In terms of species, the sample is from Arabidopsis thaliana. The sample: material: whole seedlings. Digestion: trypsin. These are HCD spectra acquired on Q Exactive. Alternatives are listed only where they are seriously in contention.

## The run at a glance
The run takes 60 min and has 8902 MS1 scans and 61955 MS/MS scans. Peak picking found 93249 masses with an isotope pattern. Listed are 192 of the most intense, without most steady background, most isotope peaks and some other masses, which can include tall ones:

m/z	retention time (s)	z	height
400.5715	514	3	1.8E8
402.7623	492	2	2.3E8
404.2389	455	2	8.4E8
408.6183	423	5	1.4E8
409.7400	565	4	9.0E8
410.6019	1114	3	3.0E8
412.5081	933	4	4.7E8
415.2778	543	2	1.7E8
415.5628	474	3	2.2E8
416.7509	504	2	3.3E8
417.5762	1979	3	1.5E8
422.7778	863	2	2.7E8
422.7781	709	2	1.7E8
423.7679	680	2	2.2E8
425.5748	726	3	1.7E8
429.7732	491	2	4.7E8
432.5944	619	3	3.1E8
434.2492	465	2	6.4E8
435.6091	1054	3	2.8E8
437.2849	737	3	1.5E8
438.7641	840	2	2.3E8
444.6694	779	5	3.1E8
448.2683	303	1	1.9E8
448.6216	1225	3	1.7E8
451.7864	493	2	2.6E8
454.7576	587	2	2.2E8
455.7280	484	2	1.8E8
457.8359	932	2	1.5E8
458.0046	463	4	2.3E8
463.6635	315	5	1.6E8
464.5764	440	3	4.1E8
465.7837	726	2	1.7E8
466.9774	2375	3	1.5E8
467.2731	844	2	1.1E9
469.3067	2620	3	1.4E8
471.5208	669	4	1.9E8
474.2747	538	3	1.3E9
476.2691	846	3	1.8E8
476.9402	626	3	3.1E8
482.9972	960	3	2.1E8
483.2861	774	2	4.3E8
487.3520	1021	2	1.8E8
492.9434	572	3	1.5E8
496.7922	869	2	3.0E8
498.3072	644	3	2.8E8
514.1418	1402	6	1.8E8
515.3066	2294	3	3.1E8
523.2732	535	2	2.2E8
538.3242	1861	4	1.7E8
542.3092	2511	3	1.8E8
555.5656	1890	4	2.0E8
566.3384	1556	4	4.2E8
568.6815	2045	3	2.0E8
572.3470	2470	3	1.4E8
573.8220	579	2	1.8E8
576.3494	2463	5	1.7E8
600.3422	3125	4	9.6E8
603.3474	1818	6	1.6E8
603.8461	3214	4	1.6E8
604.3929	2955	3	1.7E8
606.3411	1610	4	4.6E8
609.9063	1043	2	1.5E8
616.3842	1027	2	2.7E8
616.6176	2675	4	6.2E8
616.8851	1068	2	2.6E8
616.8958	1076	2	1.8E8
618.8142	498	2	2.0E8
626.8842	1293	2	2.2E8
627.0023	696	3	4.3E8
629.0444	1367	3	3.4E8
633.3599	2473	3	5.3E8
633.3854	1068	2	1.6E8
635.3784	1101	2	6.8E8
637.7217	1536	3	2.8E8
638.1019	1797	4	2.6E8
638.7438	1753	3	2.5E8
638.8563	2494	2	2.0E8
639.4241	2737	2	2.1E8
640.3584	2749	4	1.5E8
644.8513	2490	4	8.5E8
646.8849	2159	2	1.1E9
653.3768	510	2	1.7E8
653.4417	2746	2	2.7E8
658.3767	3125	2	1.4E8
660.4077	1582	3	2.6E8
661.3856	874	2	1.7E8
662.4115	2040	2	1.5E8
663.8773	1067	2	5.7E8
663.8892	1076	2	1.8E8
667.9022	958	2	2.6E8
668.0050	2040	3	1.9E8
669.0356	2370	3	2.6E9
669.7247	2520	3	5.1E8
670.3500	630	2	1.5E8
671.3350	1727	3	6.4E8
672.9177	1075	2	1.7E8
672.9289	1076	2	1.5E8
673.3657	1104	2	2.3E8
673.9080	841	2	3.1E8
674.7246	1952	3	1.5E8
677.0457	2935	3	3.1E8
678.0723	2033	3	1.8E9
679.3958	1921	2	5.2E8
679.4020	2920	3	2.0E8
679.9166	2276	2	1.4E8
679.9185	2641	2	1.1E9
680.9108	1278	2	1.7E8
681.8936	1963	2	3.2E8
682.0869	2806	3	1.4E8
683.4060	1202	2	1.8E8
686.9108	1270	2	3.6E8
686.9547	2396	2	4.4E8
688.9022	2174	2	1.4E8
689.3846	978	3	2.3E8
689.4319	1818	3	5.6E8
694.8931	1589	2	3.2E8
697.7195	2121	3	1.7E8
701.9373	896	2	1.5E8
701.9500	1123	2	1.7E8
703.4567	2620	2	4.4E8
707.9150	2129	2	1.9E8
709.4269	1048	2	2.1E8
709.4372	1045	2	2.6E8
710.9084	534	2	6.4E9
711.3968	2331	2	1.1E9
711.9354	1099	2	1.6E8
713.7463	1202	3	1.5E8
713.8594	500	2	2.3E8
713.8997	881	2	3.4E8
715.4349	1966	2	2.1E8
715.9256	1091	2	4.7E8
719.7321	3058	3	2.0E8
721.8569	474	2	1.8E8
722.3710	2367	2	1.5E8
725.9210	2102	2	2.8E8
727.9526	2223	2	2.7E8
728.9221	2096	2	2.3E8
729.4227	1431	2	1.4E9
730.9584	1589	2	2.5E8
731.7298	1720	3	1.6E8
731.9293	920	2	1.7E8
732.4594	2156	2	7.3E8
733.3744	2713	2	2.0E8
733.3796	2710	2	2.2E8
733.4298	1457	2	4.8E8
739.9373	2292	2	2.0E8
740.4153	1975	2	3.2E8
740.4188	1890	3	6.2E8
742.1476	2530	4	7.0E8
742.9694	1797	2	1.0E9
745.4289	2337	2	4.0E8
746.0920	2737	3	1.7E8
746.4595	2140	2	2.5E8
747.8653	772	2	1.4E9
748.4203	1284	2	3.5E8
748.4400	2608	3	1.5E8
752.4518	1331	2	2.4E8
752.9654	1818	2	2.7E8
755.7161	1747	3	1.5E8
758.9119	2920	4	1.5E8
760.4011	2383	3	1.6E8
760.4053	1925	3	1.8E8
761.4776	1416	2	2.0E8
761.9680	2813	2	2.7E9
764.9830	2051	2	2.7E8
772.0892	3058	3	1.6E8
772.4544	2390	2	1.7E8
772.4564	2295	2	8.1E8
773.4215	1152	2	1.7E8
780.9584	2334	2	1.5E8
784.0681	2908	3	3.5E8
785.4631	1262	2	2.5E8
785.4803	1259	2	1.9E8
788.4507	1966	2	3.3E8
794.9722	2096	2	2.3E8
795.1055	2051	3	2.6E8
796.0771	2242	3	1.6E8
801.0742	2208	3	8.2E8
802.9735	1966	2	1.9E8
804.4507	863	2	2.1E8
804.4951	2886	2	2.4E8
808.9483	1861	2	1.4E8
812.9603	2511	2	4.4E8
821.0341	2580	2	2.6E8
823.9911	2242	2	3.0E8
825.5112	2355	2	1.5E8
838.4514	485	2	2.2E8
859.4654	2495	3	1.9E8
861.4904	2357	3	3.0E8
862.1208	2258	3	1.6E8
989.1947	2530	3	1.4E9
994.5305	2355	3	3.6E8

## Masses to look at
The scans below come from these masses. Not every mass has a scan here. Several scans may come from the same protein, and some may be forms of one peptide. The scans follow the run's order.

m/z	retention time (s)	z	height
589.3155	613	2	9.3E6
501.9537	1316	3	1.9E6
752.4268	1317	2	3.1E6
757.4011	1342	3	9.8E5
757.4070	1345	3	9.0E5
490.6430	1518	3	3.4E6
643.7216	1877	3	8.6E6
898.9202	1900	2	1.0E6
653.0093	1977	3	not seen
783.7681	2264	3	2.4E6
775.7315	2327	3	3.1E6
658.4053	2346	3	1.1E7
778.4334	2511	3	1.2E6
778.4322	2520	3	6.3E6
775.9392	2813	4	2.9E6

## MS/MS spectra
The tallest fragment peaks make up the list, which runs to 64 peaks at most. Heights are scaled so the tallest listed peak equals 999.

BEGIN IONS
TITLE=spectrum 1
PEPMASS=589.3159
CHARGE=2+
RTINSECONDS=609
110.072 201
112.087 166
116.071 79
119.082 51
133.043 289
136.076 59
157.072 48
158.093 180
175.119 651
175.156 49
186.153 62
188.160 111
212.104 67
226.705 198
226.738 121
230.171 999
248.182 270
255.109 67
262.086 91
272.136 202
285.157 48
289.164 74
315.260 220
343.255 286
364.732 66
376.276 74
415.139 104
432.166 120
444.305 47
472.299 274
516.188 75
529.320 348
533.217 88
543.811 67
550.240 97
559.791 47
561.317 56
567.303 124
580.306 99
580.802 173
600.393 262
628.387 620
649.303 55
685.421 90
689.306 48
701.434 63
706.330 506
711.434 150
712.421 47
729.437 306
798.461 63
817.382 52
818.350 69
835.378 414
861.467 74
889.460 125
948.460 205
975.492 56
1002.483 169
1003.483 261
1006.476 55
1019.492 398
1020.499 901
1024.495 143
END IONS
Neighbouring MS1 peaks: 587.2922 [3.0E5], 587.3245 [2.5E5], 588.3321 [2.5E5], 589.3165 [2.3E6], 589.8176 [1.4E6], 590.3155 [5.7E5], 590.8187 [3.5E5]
Peak labels: 175.119 -> y1 +R, 289.164 -> y2 +N, 550.240 -> y4 +TC[+57.0215], 649.303 -> y5 +V, 706.330 -> y6 +G, 835.378 -> y7 +E, 343.255 -> b1 +[+229.1629]-L, 472.299 -> b2 +E, 529.320 -> b3 +G, 628.387 -> b4 +V, 729.437 -> b5 +T, 889.460 -> b6 +C[+57.0215], 158.093 -> y1-NH3, 272.136 -> y2-NH3, 432.166 -> y3-NH3, 533.217 -> y4-NH3, 689.306 -> y6-NH3, 818.350 -> y7-NH3, 711.434 -> b5-H2O, 315.260 -> a1, 444.305 -> a2, 600.393 -> a4, 701.434 -> a5, 861.467 -> a6, 580.306 -> precursor-H2O++, 580.802 -> precursor-NH3++, 262.086 -> int TC[+57.0215], 112.087 -> imm R-NH3, 133.043 -> imm C(cam), 230.171 -> tag ion
Putative IDs: {"[+229.1629]-LEGVTC[+57.0215]NR": 0.90}
From: Alanine aminotransferase 1, mitochondrial (ALAAT1, F4I7I0) (or a close relative)

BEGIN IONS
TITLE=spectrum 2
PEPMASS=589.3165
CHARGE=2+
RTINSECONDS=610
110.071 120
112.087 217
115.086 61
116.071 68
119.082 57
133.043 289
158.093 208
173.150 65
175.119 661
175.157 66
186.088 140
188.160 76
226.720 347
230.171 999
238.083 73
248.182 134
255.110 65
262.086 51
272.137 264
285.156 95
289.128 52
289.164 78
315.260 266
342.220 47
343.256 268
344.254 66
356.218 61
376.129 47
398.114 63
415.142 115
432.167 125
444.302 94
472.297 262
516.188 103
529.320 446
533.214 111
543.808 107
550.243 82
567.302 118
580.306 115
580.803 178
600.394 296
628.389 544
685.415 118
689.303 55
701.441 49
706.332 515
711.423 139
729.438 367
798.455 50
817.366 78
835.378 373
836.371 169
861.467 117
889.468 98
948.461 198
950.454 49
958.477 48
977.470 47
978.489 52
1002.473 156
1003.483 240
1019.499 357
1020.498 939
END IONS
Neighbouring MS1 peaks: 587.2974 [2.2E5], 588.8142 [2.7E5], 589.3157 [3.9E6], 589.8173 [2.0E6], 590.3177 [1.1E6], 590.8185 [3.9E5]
Same precursor as scan 1 and at about the same time. The peaks in common include that scan's b4, b5, b6, y1, y2, y4, y6 and y7.
Peak labels: 175.119 -> y1 +R, 289.164 -> y2 +N, 550.243 -> y4 +TC[+57.0215], 706.332 -> y6 +GV, 835.378 -> y7 +E, 343.256 -> b1 +[+229.1629]-L, 472.297 -> b2 +E, 529.320 -> b3 +G, 628.389 -> b4 +V, 729.438 -> b5 +T, 889.468 -> b6 +C[+57.0215], 158.093 -> y1-NH3, 272.137 -> y2-NH3, 432.167 -> y3-NH3, 533.214 -> y4-NH3, 689.303 -> y6-NH3, 817.366 -> y7-H2O, 711.423 -> b5-H2O, 315.260 -> a1, 444.302 -> a2, 600.394 -> a4, 701.441 -> a5, 861.467 -> a6, 580.306 -> precursor-H2O++, 580.803 -> precursor-NH3++, 262.086 -> int TC[+57.0215], 376.129 -> int TC[+57.0215]N, 112.087 -> imm R-NH3, 133.043 -> imm C(cam), 230.171 -> tag ion, 344.254 -> b1 isotope, 836.371 -> y7 isotope
Putative IDs: {"[+229.1629]-LEGVTC[+57.0215]NR": 0.99}
From: Alanine aminotransferase 1, mitochondrial (ALAAT1, F4I7I0) (or a close relative)

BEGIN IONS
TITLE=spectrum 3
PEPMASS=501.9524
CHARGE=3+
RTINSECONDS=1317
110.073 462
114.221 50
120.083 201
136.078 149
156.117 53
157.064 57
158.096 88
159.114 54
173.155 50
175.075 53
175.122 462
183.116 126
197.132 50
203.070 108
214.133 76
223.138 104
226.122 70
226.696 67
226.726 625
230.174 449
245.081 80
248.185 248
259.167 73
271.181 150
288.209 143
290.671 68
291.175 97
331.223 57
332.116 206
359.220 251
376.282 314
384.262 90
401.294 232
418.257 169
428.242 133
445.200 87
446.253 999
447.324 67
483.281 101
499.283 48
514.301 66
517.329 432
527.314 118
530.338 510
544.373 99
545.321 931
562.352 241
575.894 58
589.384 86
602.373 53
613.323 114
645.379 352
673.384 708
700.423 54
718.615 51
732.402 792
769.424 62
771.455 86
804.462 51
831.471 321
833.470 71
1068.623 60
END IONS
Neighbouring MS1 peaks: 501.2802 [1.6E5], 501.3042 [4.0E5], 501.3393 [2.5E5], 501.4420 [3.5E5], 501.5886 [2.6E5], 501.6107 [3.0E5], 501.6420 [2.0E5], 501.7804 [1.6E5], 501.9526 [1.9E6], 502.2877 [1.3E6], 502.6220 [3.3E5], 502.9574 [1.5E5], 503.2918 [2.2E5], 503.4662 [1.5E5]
Peak labels: 175.122 -> y1 +R, 288.209 -> y2 +L, 401.294 -> y3 +I, 530.338 -> y4 +E, 732.402 -> y6 +SD, 831.471 -> y7 +V, 359.220 -> b1 +[+229.1629]-E, 446.253 -> b2 +S, 545.321 -> b3 +V, 673.384 -> b4 +Q, 158.096 -> y1-NH3, 271.181 -> y2-NH3, 428.242 -> b2-H2O, 527.314 -> b3-H2O, 331.223 -> a1, 418.257 -> a2, 517.329 -> a3, 645.379 -> a4, 175.075 -> int SD-CO, 203.070 -> int SD, 245.081 -> int DE, 332.116 -> int SDE, 445.200 -> int SDEI, 230.174 -> tag ion
Putative IDs: {"[+229.1629]-ESVQVSDEILR": 0.99}
From: Eukaryotic translation initiation factor isoform 4G-2 (EIF(ISO)4G2, O82233)

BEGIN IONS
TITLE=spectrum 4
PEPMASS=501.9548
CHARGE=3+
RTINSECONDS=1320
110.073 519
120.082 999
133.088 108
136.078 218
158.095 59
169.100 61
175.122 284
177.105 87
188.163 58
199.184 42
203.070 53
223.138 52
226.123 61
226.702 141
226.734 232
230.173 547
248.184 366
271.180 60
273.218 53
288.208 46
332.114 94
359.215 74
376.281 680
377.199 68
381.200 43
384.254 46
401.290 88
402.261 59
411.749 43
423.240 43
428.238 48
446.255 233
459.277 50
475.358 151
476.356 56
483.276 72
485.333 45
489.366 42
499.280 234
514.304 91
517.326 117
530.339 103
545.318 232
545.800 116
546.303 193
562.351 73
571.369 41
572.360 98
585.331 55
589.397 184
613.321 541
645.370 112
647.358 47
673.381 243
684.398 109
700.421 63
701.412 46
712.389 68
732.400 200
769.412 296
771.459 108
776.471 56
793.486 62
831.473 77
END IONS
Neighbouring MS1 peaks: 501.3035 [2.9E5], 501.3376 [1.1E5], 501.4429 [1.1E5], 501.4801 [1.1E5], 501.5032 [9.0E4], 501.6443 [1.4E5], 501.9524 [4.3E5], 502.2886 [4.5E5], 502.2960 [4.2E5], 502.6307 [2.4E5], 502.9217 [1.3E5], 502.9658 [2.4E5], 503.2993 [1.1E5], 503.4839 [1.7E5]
The same precursor as scan 3 and at about the same time. Shared peaks include scan 3's b3, b4, y1, y2, y3, y4, y6 and y7.
Peak labels: 175.122 -> y1 +R, 288.208 -> y2 +L, 401.290 -> y3 +I, 530.339 -> y4 +E, 645.370 -> y5 +D, 732.400 -> y6 +S, 831.473 -> y7 +V, 359.215 -> b1 +[+229.1629]-E, 446.255 -> b2 +S, 545.318 -> b3 +V, 673.381 -> b4 +Q, 158.095 -> y1-NH3, 271.180 -> y2-NH3, 428.238 -> b2-H2O, 517.326 -> a3, 332.114 -> int SDE, 230.173 -> tag ion
Putative IDs: {"[+229.1629]-ESVQVSDEILR": 0.99}
From: Eukaryotic translation initiation factor isoform 4G-2 (EIF(ISO)4G2, O82233)

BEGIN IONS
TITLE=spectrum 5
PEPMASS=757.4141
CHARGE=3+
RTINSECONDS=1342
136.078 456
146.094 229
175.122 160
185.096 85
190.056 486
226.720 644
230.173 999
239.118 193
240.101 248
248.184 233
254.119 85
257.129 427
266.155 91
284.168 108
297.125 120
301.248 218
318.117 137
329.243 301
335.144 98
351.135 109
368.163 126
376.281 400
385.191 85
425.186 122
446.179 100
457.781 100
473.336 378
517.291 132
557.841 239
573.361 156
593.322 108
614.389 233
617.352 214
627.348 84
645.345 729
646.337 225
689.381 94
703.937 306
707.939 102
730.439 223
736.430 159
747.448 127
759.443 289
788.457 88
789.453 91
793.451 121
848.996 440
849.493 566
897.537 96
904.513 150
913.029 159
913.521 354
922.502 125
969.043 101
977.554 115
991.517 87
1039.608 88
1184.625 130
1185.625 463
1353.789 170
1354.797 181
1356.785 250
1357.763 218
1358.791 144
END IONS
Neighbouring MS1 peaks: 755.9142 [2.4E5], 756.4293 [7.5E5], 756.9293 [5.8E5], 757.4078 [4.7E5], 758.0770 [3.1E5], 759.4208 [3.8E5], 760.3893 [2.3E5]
Peak labels: 376.281 -> y1 +K[+229.1629], 457.781 -> y8++, 557.841 -> y10++ +SL, 614.389 -> y11++ +L, 848.996 -> y16++, 913.029 -> y17++ +Q, 190.056 -> b1 +[+42.0106]-M[+15.9949], 318.117 -> b2 +Q, 446.179 -> b3 +Q, 747.448 -> y14-NH3++, 904.513 -> y17-NH3++, 254.119 -> b2-CH4SO, 230.173 -> tag ion, 849.493 -> y16++ isotope
Putative IDs: {"[+42.0106]-M[+15.9949]QQQGEPSVLSLRPGGGGGK[+229.1629]": 0.90}
From: Eukaryotic translation initiation factor isoform 4G-2 (EIF(ISO)4G2, O82233)

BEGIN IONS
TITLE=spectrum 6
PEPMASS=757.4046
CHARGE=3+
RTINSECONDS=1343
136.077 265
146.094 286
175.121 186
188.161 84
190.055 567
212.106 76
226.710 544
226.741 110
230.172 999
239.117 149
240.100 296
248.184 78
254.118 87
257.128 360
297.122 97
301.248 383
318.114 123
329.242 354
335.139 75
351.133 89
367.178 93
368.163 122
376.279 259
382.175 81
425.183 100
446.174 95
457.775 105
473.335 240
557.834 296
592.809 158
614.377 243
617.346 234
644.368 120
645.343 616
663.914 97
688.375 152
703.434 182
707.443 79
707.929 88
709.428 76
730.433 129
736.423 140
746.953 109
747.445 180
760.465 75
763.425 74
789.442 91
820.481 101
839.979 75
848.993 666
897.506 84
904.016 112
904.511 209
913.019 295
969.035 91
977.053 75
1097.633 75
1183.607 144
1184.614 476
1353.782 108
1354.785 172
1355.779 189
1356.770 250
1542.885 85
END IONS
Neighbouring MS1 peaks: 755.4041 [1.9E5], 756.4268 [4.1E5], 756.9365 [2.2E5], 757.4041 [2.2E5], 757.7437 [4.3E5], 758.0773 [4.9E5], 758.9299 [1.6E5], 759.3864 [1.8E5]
Same precursor as scan 5 and at about the same time. Recurring here: that scan's b2, b3, y1, y8++, y10++, y11++, y16++ and y17++.
Peak labels: 376.279 -> y1 +K[+229.1629], 457.775 -> y8++, 557.834 -> y10++ +SL, 614.377 -> y11++ +L, 663.914 -> y12++ +V, 820.481 -> y15++ +EPS, 848.993 -> y16++ +G, 913.019 -> y17++ +Q, 977.053 -> y18++ +Q, 190.055 -> b1 +[+42.0106]-M[+15.9949], 318.114 -> b2 +Q, 446.174 -> b3 +Q, 644.368 -> y6-NH3, 897.506 -> y8-NH3, 1097.633 -> y10-NH3, 746.953 -> y14-H2O++, 747.445 -> y14-NH3++, 839.979 -> y16-H2O++, 904.016 -> y17-H2O++, 904.511 -> y17-NH3++, 254.118 -> b2-CH4SO, 382.175 -> b3-CH4SO, 212.106 -> int PGG, 230.172 -> tag ion
Putative IDs: {"[+42.0106]-M[+15.9949]QQQGEPSVLSLRPGGGGGK[+229.1629]": 0.99}
From: Eukaryotic translation initiation factor isoform 4G-2 (EIF(ISO)4G2, O82233)

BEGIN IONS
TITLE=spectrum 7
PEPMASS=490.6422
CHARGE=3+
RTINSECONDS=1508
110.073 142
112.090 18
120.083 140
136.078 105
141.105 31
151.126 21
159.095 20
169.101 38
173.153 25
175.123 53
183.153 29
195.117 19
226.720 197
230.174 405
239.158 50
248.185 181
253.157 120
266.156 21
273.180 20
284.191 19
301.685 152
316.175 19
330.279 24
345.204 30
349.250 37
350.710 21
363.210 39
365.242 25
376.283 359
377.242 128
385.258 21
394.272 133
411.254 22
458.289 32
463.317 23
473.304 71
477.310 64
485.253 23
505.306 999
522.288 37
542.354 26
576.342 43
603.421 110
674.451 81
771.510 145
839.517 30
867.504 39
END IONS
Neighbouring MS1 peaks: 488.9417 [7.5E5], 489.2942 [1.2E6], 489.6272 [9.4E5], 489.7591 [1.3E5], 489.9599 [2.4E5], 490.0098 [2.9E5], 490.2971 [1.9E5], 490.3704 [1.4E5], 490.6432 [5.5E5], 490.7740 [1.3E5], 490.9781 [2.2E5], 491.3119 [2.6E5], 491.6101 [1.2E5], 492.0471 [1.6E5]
Peak labels: 376.283 -> y1 +K[+229.1629], 603.421 -> y3 +IN, 674.451 -> y4 +A, 771.510 -> y5 +P, 377.242 -> b1 +[+229.1629]-F, 505.306 -> b2 +Q, 867.504 -> b6, 473.304 -> y2-NH3, 349.250 -> a1, 477.310 -> a2, 839.517 -> a6, 141.105 -> int PA-CO, 169.101 -> int PA, 195.117 -> int PP, 266.156 -> int PPA, 363.210 -> int PPPA, 120.083 -> imm F, 230.174 -> tag ion
Putative IDs: {"[+229.1629]-FQPPPAINK[+229.1629]": 0.99}
From: Eukaryotic translation initiation factor isoform 4G-2 (EIF(ISO)4G2, O82233)

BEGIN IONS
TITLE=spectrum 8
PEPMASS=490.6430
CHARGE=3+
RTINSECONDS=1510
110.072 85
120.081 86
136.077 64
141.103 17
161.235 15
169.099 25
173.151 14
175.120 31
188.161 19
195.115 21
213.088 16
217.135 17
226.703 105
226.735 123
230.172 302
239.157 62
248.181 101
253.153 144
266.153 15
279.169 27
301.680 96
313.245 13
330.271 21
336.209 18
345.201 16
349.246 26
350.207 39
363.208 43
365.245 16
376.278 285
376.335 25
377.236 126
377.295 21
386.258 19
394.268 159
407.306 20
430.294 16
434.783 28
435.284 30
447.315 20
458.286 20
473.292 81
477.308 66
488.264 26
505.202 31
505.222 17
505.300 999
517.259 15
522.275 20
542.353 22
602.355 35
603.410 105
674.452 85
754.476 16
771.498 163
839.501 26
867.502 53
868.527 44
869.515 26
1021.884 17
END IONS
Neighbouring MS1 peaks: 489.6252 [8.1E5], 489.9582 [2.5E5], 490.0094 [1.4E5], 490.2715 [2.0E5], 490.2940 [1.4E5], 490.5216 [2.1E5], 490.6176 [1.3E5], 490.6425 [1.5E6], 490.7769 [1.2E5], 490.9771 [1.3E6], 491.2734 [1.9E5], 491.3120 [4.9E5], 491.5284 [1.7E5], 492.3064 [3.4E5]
Same precursor as scan 7 and at about the same time. Recurring here: scan 7's b1, b2, b6, y1, y3, y4 and y5.
Peak labels: 376.278 -> y1 +K[+229.1629], 603.410 -> y3 +IN, 674.452 -> y4 +A, 771.498 -> y5 +P, 386.258 -> y5++, 434.783 -> y6++ +P, 377.236 -> b1 +[+229.1629]-F, 505.300 -> b2 +Q, 602.355 -> b3 +P, 867.502 -> b6 +PPA, 473.292 -> y2-NH3, 754.476 -> y5-NH3, 488.264 -> b2-NH3, 349.246 -> a1, 477.308 -> a2, 839.501 -> a6, 141.103 -> int PA-CO, 169.099 -> int PA, 195.115 -> int PP, 266.153 -> int PPA, 363.208 -> int PPPA, 120.081 -> imm F, 230.172 -> tag ion, 435.284 -> y6++ isotope
Putative IDs: {"[+229.1629]-FQPPPAINK[+229.1629]": 0.99}
From: Eukaryotic translation initiation factor isoform 4G-2 (EIF(ISO)4G2, O82233)

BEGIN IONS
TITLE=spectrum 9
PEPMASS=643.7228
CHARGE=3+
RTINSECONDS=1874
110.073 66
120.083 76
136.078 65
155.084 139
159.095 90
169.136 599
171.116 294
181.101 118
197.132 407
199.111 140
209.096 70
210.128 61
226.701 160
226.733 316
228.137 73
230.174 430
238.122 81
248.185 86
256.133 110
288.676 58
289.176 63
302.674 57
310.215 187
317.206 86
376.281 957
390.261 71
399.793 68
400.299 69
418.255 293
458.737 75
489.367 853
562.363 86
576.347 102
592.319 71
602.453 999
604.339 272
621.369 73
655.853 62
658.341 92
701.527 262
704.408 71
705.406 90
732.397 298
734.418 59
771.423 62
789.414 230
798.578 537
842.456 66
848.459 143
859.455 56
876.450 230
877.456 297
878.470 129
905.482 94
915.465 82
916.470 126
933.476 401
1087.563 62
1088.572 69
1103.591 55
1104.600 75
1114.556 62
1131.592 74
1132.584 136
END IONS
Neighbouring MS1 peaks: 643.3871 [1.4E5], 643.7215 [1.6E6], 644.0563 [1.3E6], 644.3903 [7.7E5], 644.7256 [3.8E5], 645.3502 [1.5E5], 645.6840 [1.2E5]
Peak labels: 376.281 -> y1 +K[+229.1629], 489.367 -> y2 +I, 602.453 -> y3 +L, 701.527 -> y4 +V, 798.578 -> y5 +P, 399.793 -> y5++, 317.206 -> b1 +[+229.1629]-S, 418.255 -> b2 +T, 604.339 -> b3 +W, 732.397 -> b4 +Q, 789.414 -> b5 +G, 876.450 -> b6 +S, 933.476 -> b7 +G, 1131.592 -> b9 +PT, 562.363 -> y9-NH3++, 915.465 -> b7-H2O, 1114.556 -> b9-NH3, 390.261 -> a2, 576.347 -> a3, 704.408 -> a4, 848.459 -> a6, 905.482 -> a7, 1103.591 -> a9, 155.084 -> int GP, 169.136 -> int PV-CO, 171.116 -> int PT-CO, 181.101 -> int PT-H2O, 197.132 -> int PV, 199.111 -> int PT, 238.122 -> int GPT-H2O, 256.133 -> int GPT, 310.215 -> int PVL, 159.095 -> imm W, 230.174 -> tag ion, 400.299 -> y5++ isotope, 1104.600 -> a9 isotope
Putative IDs: {"[+229.1629]-STWQGSGPTPVLIK[+229.1629]": 0.99}
From: Eukaryotic translation initiation factor isoform 4G-2 (EIF(ISO)4G2, O82233)

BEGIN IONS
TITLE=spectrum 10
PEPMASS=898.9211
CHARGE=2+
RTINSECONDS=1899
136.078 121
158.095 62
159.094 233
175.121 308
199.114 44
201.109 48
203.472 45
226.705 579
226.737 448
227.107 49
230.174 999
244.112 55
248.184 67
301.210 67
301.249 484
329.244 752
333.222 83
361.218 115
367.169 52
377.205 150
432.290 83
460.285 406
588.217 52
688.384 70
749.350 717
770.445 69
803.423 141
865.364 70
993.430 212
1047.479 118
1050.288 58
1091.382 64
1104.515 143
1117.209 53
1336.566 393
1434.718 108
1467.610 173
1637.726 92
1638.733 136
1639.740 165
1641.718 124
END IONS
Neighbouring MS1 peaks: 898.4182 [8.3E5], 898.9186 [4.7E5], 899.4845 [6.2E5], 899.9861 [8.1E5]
Peak labels: 175.121 -> y1 +R, 377.205 -> y3 +MA, 749.350 -> y6 +GWE, 993.430 -> y8 +ED, 1336.566 -> y11 +PMD, 1467.610 -> y12 +M, 329.244 -> b1 +[+229.1629]-V, 460.285 -> b2 +M, 688.384 -> b4 +PM, 803.423 -> b5 +D, 1047.479 -> b7 +ED, 1104.515 -> b8 +G, 158.095 -> y1-NH3, 301.249 -> a1, 432.290 -> a2, 244.112 -> int GW, 588.217 -> int PMDED, 159.094 -> imm W, 230.174 -> tag ion
Putative IDs: {"[+229.1629]-VMPMDEDGWEMAR at M+1": 0.99}
From: Eukaryotic translation initiation factor isoform 4G-2 (EIF(ISO)4G2, O82233)

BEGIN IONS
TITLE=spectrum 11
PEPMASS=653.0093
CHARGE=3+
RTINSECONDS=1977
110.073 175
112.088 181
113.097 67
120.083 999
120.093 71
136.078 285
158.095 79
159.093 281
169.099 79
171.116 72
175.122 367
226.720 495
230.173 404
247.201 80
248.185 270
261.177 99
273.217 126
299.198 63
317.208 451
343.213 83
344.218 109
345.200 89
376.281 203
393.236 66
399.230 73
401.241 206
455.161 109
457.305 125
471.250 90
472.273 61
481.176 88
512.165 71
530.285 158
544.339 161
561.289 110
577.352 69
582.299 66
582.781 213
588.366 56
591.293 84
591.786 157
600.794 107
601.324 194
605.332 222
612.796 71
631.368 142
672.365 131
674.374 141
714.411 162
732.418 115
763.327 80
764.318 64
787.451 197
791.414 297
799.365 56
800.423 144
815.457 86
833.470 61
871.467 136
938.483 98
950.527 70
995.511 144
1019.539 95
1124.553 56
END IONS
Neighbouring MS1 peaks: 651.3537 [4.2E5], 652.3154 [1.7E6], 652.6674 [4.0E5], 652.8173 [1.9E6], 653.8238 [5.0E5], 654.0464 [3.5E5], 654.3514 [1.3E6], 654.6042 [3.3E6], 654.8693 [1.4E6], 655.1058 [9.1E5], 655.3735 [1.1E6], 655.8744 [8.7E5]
Peak labels: 175.122 -> y1 +R, 605.332 -> y5, 791.414 -> y6 +W, 938.483 -> y7 +F, 995.511 -> y8 +G, 1124.553 -> y9 +E, 344.218 -> b1 +[+229.1629]-N, 457.305 -> b2 +L, 544.339 -> b3 +S, 631.368 -> b4 +S, 732.418 -> b5 +T, 833.470 -> b6 +T, 1019.539 -> b8 +EG, 158.095 -> y1-NH3, 714.411 -> b5-H2O, 815.457 -> b6-H2O, 112.088 -> imm R-NH3, 120.083 -> imm F, 159.093 -> imm W, 230.173 -> tag ion
Putative IDs: {"[+229.1629]-NLSSTTEGFWSETIR": 0.99}
From: Protein CELLULOSE SYNTHASE INTERACTIVE 1 (CSI1, F4IIM1)

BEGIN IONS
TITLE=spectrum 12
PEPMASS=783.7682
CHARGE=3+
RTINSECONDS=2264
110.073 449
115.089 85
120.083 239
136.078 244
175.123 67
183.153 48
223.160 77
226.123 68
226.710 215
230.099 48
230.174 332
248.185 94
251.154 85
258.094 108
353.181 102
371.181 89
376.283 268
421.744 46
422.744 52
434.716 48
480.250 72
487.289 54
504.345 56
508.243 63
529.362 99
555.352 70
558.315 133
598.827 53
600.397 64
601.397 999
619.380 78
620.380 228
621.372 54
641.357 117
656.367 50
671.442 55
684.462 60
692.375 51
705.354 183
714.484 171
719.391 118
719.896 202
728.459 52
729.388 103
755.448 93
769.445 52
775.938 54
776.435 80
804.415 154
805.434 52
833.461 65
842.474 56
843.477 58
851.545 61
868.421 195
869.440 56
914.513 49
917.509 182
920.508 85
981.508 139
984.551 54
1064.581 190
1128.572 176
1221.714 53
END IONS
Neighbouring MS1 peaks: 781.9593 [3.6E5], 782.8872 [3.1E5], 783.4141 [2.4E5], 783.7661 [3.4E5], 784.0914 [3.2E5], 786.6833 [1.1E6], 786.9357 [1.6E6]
Peak labels: 376.283 -> y1 +K[+229.1629], 504.345 -> y2 +Q, 601.397 -> y3 +P, 714.484 -> y4 +L, 851.545 -> y5 +H, 1221.714 -> y8 +PC[+57.0215]L, 558.315 -> b4, 705.354 -> b5 +M[+15.9949], 868.421 -> b6 +Y, 981.508 -> b7 +L, 1128.572 -> b8 +F, 641.357 -> b5-CH4SO, 804.415 -> b6-CH4SO, 917.509 -> b7-CH4SO, 1064.581 -> b8-CH4SO, 223.160 -> int LH-CO, 226.123 -> int PQ, 230.099 -> int PC[+57.0215]-CO, 251.154 -> int LH, 258.094 -> int PC[+57.0215], 371.181 -> int PC[+57.0215]L, 508.243 -> int PC[+57.0215]LH, 110.073 -> imm H, 120.083 -> imm F, 136.078 -> imm Y, 230.174 -> tag ion
Putative IDs: {"[+229.1629]-AEGAM[+15.9949]YLFPC[+57.0215]LHLPQK[+229.1629]": 0.99}
From: Alanine aminotransferase 1, mitochondrial (ALAAT1, F4I7I0)

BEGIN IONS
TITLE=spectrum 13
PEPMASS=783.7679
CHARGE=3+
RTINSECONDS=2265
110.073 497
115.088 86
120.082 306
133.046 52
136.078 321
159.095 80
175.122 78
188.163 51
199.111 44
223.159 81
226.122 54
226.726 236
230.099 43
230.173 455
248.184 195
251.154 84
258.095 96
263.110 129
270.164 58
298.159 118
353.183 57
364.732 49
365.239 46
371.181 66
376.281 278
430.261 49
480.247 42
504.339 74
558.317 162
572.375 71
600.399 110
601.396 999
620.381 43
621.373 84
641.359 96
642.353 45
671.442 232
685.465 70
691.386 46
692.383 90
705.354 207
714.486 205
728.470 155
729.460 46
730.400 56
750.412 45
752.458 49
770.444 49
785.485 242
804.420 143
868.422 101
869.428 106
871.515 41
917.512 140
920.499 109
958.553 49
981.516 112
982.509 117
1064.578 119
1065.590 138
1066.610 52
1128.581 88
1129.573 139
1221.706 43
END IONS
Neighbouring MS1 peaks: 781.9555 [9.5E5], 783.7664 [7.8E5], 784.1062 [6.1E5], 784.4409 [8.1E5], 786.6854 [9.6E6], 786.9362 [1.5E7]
The same precursor as scan 12 and at about the same time. Recurring here: that scan's b6, b7, b8, y1, y2, y3, y4 and y8.
Peak labels: 376.281 -> y1 +K[+229.1629], 504.339 -> y2 +Q, 601.396 -> y3 +P, 714.486 -> y4 +L, 1221.706 -> y8, 430.261 -> b2 +[+229.1629]-AE, 558.317 -> b4 +GA, 705.354 -> b5 +M[+15.9949], 868.422 -> b6 +Y, 981.516 -> b7 +L, 1128.581 -> b8 +F, 641.359 -> b5-CH4SO, 804.420 -> b6-CH4SO, 917.512 -> b7-CH4SO, 1064.578 -> b8-CH4SO, 223.159 -> int LH-CO, 226.122 -> int PQ, 230.099 -> int PC[+57.0215]-CO, 251.154 -> int LH, 258.095 -> int PC[+57.0215], 371.181 -> int PC[+57.0215]L, 110.073 -> imm H, 120.082 -> imm F, 133.046 -> imm C(cam), 136.078 -> imm Y, 230.173 -> tag ion, 642.353 -> b5-CH4SO isotope, 869.428 -> b6 isotope, 982.509 -> b7 isotope, 1065.590 -> b8-CH4SO isotope, 1066.610 -> b8-CH4SO 2nd isotope
Putative IDs: {"[+229.1629]-AEGAM[+15.9949]YLFPC[+57.0215]LHLPQK[+229.1629]": 0.99}
From: Alanine aminotransferase 1, mitochondrial (ALAAT1, F4I7I0)

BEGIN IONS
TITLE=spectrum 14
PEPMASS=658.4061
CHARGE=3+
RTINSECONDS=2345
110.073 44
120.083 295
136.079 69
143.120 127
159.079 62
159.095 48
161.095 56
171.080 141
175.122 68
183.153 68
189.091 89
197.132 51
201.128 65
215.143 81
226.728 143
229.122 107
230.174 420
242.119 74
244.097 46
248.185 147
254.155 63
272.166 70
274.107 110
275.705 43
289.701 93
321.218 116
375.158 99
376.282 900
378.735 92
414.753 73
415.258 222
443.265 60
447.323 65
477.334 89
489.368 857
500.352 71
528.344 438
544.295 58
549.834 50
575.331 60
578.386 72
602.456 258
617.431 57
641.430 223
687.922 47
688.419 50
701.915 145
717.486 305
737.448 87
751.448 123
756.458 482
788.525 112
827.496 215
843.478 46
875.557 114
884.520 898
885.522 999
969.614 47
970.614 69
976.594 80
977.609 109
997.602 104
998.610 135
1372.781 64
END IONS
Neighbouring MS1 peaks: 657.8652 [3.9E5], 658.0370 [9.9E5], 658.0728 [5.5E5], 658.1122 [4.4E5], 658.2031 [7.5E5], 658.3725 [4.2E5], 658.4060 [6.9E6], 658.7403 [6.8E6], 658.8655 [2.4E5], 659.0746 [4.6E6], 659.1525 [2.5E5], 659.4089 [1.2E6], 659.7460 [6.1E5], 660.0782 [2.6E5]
Peak labels: 376.282 -> y1 +K[+229.1629], 489.368 -> y2 +L, 602.456 -> y3 +I, 717.486 -> y4 +D, 788.525 -> y5 +A, 875.557 -> y6 +S, 415.258 -> b2 +[+229.1629]-GQ, 528.344 -> b3 +L, 641.430 -> b4 +I, 756.458 -> b5 +D, 827.496 -> b6 +A, 884.520 -> b7 +G, 997.602 -> b8 +I, 500.352 -> a3, 969.614 -> a8, 159.079 -> int SA, 161.095 -> int TS-CO, 171.080 -> int TS-H2O, 189.091 -> int TS, 197.132 -> int IT-H2O, 201.128 -> int ID-CO, 215.143 -> int IT, 229.122 -> int ID, 244.097 -> int DAG, 254.155 -> int GIT-H2O, 272.166 -> int GIT, 274.107 -> int SAD, 375.158 -> int TSAD, 230.174 -> tag ion, 885.522 -> b7 isotope
Putative IDs: {"[+229.1629]-GQLIDAGITSADILK[+229.1629]": 0.99}
From: Eukaryotic translation initiation factor isoform 4G-2 (EIF(ISO)4G2, O82233)

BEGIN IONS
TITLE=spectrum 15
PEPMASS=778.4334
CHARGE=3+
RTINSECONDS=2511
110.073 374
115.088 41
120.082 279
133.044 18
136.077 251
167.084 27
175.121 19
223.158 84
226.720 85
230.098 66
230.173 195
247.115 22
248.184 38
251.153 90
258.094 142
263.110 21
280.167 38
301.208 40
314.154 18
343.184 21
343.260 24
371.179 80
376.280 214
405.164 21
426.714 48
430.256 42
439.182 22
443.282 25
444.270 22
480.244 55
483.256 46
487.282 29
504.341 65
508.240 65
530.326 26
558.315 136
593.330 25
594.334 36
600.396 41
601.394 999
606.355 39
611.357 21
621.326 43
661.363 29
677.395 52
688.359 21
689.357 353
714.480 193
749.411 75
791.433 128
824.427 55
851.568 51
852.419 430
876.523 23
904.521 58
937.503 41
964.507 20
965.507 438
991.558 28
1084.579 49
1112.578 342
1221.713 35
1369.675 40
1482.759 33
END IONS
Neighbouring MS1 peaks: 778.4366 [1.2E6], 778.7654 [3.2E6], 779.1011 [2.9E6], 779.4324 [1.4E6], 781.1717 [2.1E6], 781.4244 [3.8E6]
Relative to scan 13, this peptide measures about 16.00 Da lighter. Shared peaks include scan 13's b2, b4, y1, y2, y3, y4 and y8. Moved by the same mass: that scan's b5 to 689.357, b6 to 852.419, b7 to 965.507, b8 to 1112.578.
Peak labels: 376.280 -> y1 +K[+229.1629], 504.341 -> y2 +Q, 601.394 -> y3 +P, 714.480 -> y4 +L, 1221.713 -> y8, 611.357 -> y8++, 301.208 -> b1 +[+229.1629]-A, 430.256 -> b2 +E, 487.282 -> b3 +G, 558.315 -> b4 +A, 689.357 -> b5 +M, 852.419 -> b6 +Y, 965.507 -> b7 +L, 1112.578 -> b8 +F, 1369.675 -> b10 +PC[+57.0215], 1482.759 -> b11 +L, 530.326 -> a4, 661.363 -> a5, 824.427 -> a6, 937.503 -> a7, 1084.579 -> a8, 223.158 -> int LH-CO, 230.098 -> int PC[+57.0215]-CO, 251.153 -> int LH, 258.094 -> int PC[+57.0215], 371.179 -> int PC[+57.0215]L, 405.164 -> int FPC[+57.0215], 508.240 -> int PC[+57.0215]LH, 621.326 -> int PC[+57.0215]LHL, 110.073 -> imm H, 120.082 -> imm F, 133.044 -> imm C(cam), 136.077 -> imm Y, 230.173 -> tag ion
Putative IDs: {"[+229.1629]-AEGAMYLFPC[+57.0215]LHLPQK[+229.1629]": 0.99}
From: Alanine aminotransferase 1, mitochondrial (ALAAT1, F4I7I0)

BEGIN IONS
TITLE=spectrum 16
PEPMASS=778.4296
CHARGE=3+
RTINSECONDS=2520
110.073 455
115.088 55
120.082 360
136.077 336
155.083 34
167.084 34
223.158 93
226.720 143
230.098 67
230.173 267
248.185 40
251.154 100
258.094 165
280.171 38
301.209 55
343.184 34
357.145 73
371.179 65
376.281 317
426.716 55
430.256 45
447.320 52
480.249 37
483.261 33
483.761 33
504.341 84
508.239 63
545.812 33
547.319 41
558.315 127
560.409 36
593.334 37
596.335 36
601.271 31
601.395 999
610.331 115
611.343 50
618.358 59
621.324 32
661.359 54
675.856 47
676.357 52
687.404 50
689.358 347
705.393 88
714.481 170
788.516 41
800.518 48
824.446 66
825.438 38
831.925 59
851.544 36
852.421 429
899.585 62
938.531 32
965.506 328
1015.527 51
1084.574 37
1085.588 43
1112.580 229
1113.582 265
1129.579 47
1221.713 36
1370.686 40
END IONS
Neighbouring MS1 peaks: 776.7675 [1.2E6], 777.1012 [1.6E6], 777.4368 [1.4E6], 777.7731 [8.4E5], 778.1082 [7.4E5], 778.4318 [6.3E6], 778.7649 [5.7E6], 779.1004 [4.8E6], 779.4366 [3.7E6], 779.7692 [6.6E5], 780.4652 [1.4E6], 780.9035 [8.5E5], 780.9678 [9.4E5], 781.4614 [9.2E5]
Same precursor as scan 15 and at about the same time. Shared peaks include scan 15's b6, b7, b8, y1, y2, y3, y4 and y8.
Peak labels: 376.281 -> y1 +K[+229.1629], 504.341 -> y2 +Q, 601.395 -> y3 +P, 714.481 -> y4 +L, 851.544 -> y5 +H, 1221.713 -> y8 +PC[+57.0215]L, 301.209 -> b1 +[+229.1629]-A, 430.256 -> b2 +E, 558.315 -> b4 +GA, 689.358 -> b5 +M, 852.421 -> b6 +Y, 965.506 -> b7 +L, 1112.580 -> b8 +F, 661.359 -> a5, 1084.574 -> a8, 223.158 -> int LH-CO, 230.098 -> int PC[+57.0215]-CO, 251.154 -> int LH, 258.094 -> int PC[+57.0215], 371.179 -> int PC[+57.0215]L, 508.239 -> int PC[+57.0215]LH, 621.324 -> int PC[+57.0215]LHL, 110.073 -> imm H, 120.082 -> imm F, 136.077 -> imm Y, 230.173 -> tag ion, 1085.588 -> a8 isotope, 1113.582 -> b8 isotope
Putative IDs: {"[+229.1629]-AEGAMYLFPC[+57.0215]LHLPQK[+229.1629]": 0.99}
From: Alanine aminotransferase 1, mitochondrial (ALAAT1, F4I7I0)

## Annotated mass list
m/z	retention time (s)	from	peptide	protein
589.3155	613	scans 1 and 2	[+229.1629]-LEGVTC[+57.0215]NR	ALAAT1 (or a close relative)
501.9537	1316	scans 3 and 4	[+229.1629]-ESVQVSDEILR	EIF(ISO)4G2
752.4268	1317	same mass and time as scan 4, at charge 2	[+229.1629]-ESVQVSDEILR	EIF(ISO)4G2
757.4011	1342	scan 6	[+42.0106]-M[+15.9949]QQQGEPSVLSLRPGGGGGK[+229.1629]	EIF(ISO)4G2
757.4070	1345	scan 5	[+42.0106]-M[+15.9949]QQQGEPSVLSLRPGGGGGK[+229.1629]	EIF(ISO)4G2
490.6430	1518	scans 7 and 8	[+229.1629]-FQPPPAINK[+229.1629]	EIF(ISO)4G2
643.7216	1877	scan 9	[+229.1629]-STWQGSGPTPVLIK[+229.1629]	EIF(ISO)4G2
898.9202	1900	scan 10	[+229.1629]-VMPMDEDGWEMAR at M+1	EIF(ISO)4G2
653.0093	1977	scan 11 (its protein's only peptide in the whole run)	[+229.1629]-NLSSTTEGFWSETIR	CSI1 (rests on one peptide)
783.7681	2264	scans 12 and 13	[+229.1629]-AEGAM[+15.9949]YLFPC[+57.0215]LHLPQK[+229.1629]	ALAAT1
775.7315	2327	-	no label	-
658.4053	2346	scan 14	[+229.1629]-GQLIDAGITSADILK[+229.1629]	EIF(ISO)4G2
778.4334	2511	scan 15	[+229.1629]-AEGAMYLFPC[+57.0215]LHLPQK[+229.1629]	ALAAT1
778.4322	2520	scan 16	[+229.1629]-AEGAMYLFPC[+57.0215]LHLPQK[+229.1629]	ALAAT1
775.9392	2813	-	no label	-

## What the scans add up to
- Scans 1, 2, 12, 13, 15 and 16: 2 peptides of Alanine aminotransferase 1, mitochondrial (ALAAT1, F4I7I0). These scans cover residues 446-469 of its 543 residues. 1 of the peptides could also come from a close relative.
- Scans 3, 4, 5, 6, 7, 8, 9, 10 and 14: 6 peptides of Eukaryotic translation initiation factor isoform 4G-2 (EIF(ISO)4G2, O82233). These scans cover residues 1-20, 69-79, 143-156, 195-209, 474-486 and 503-511 of its 747 residues.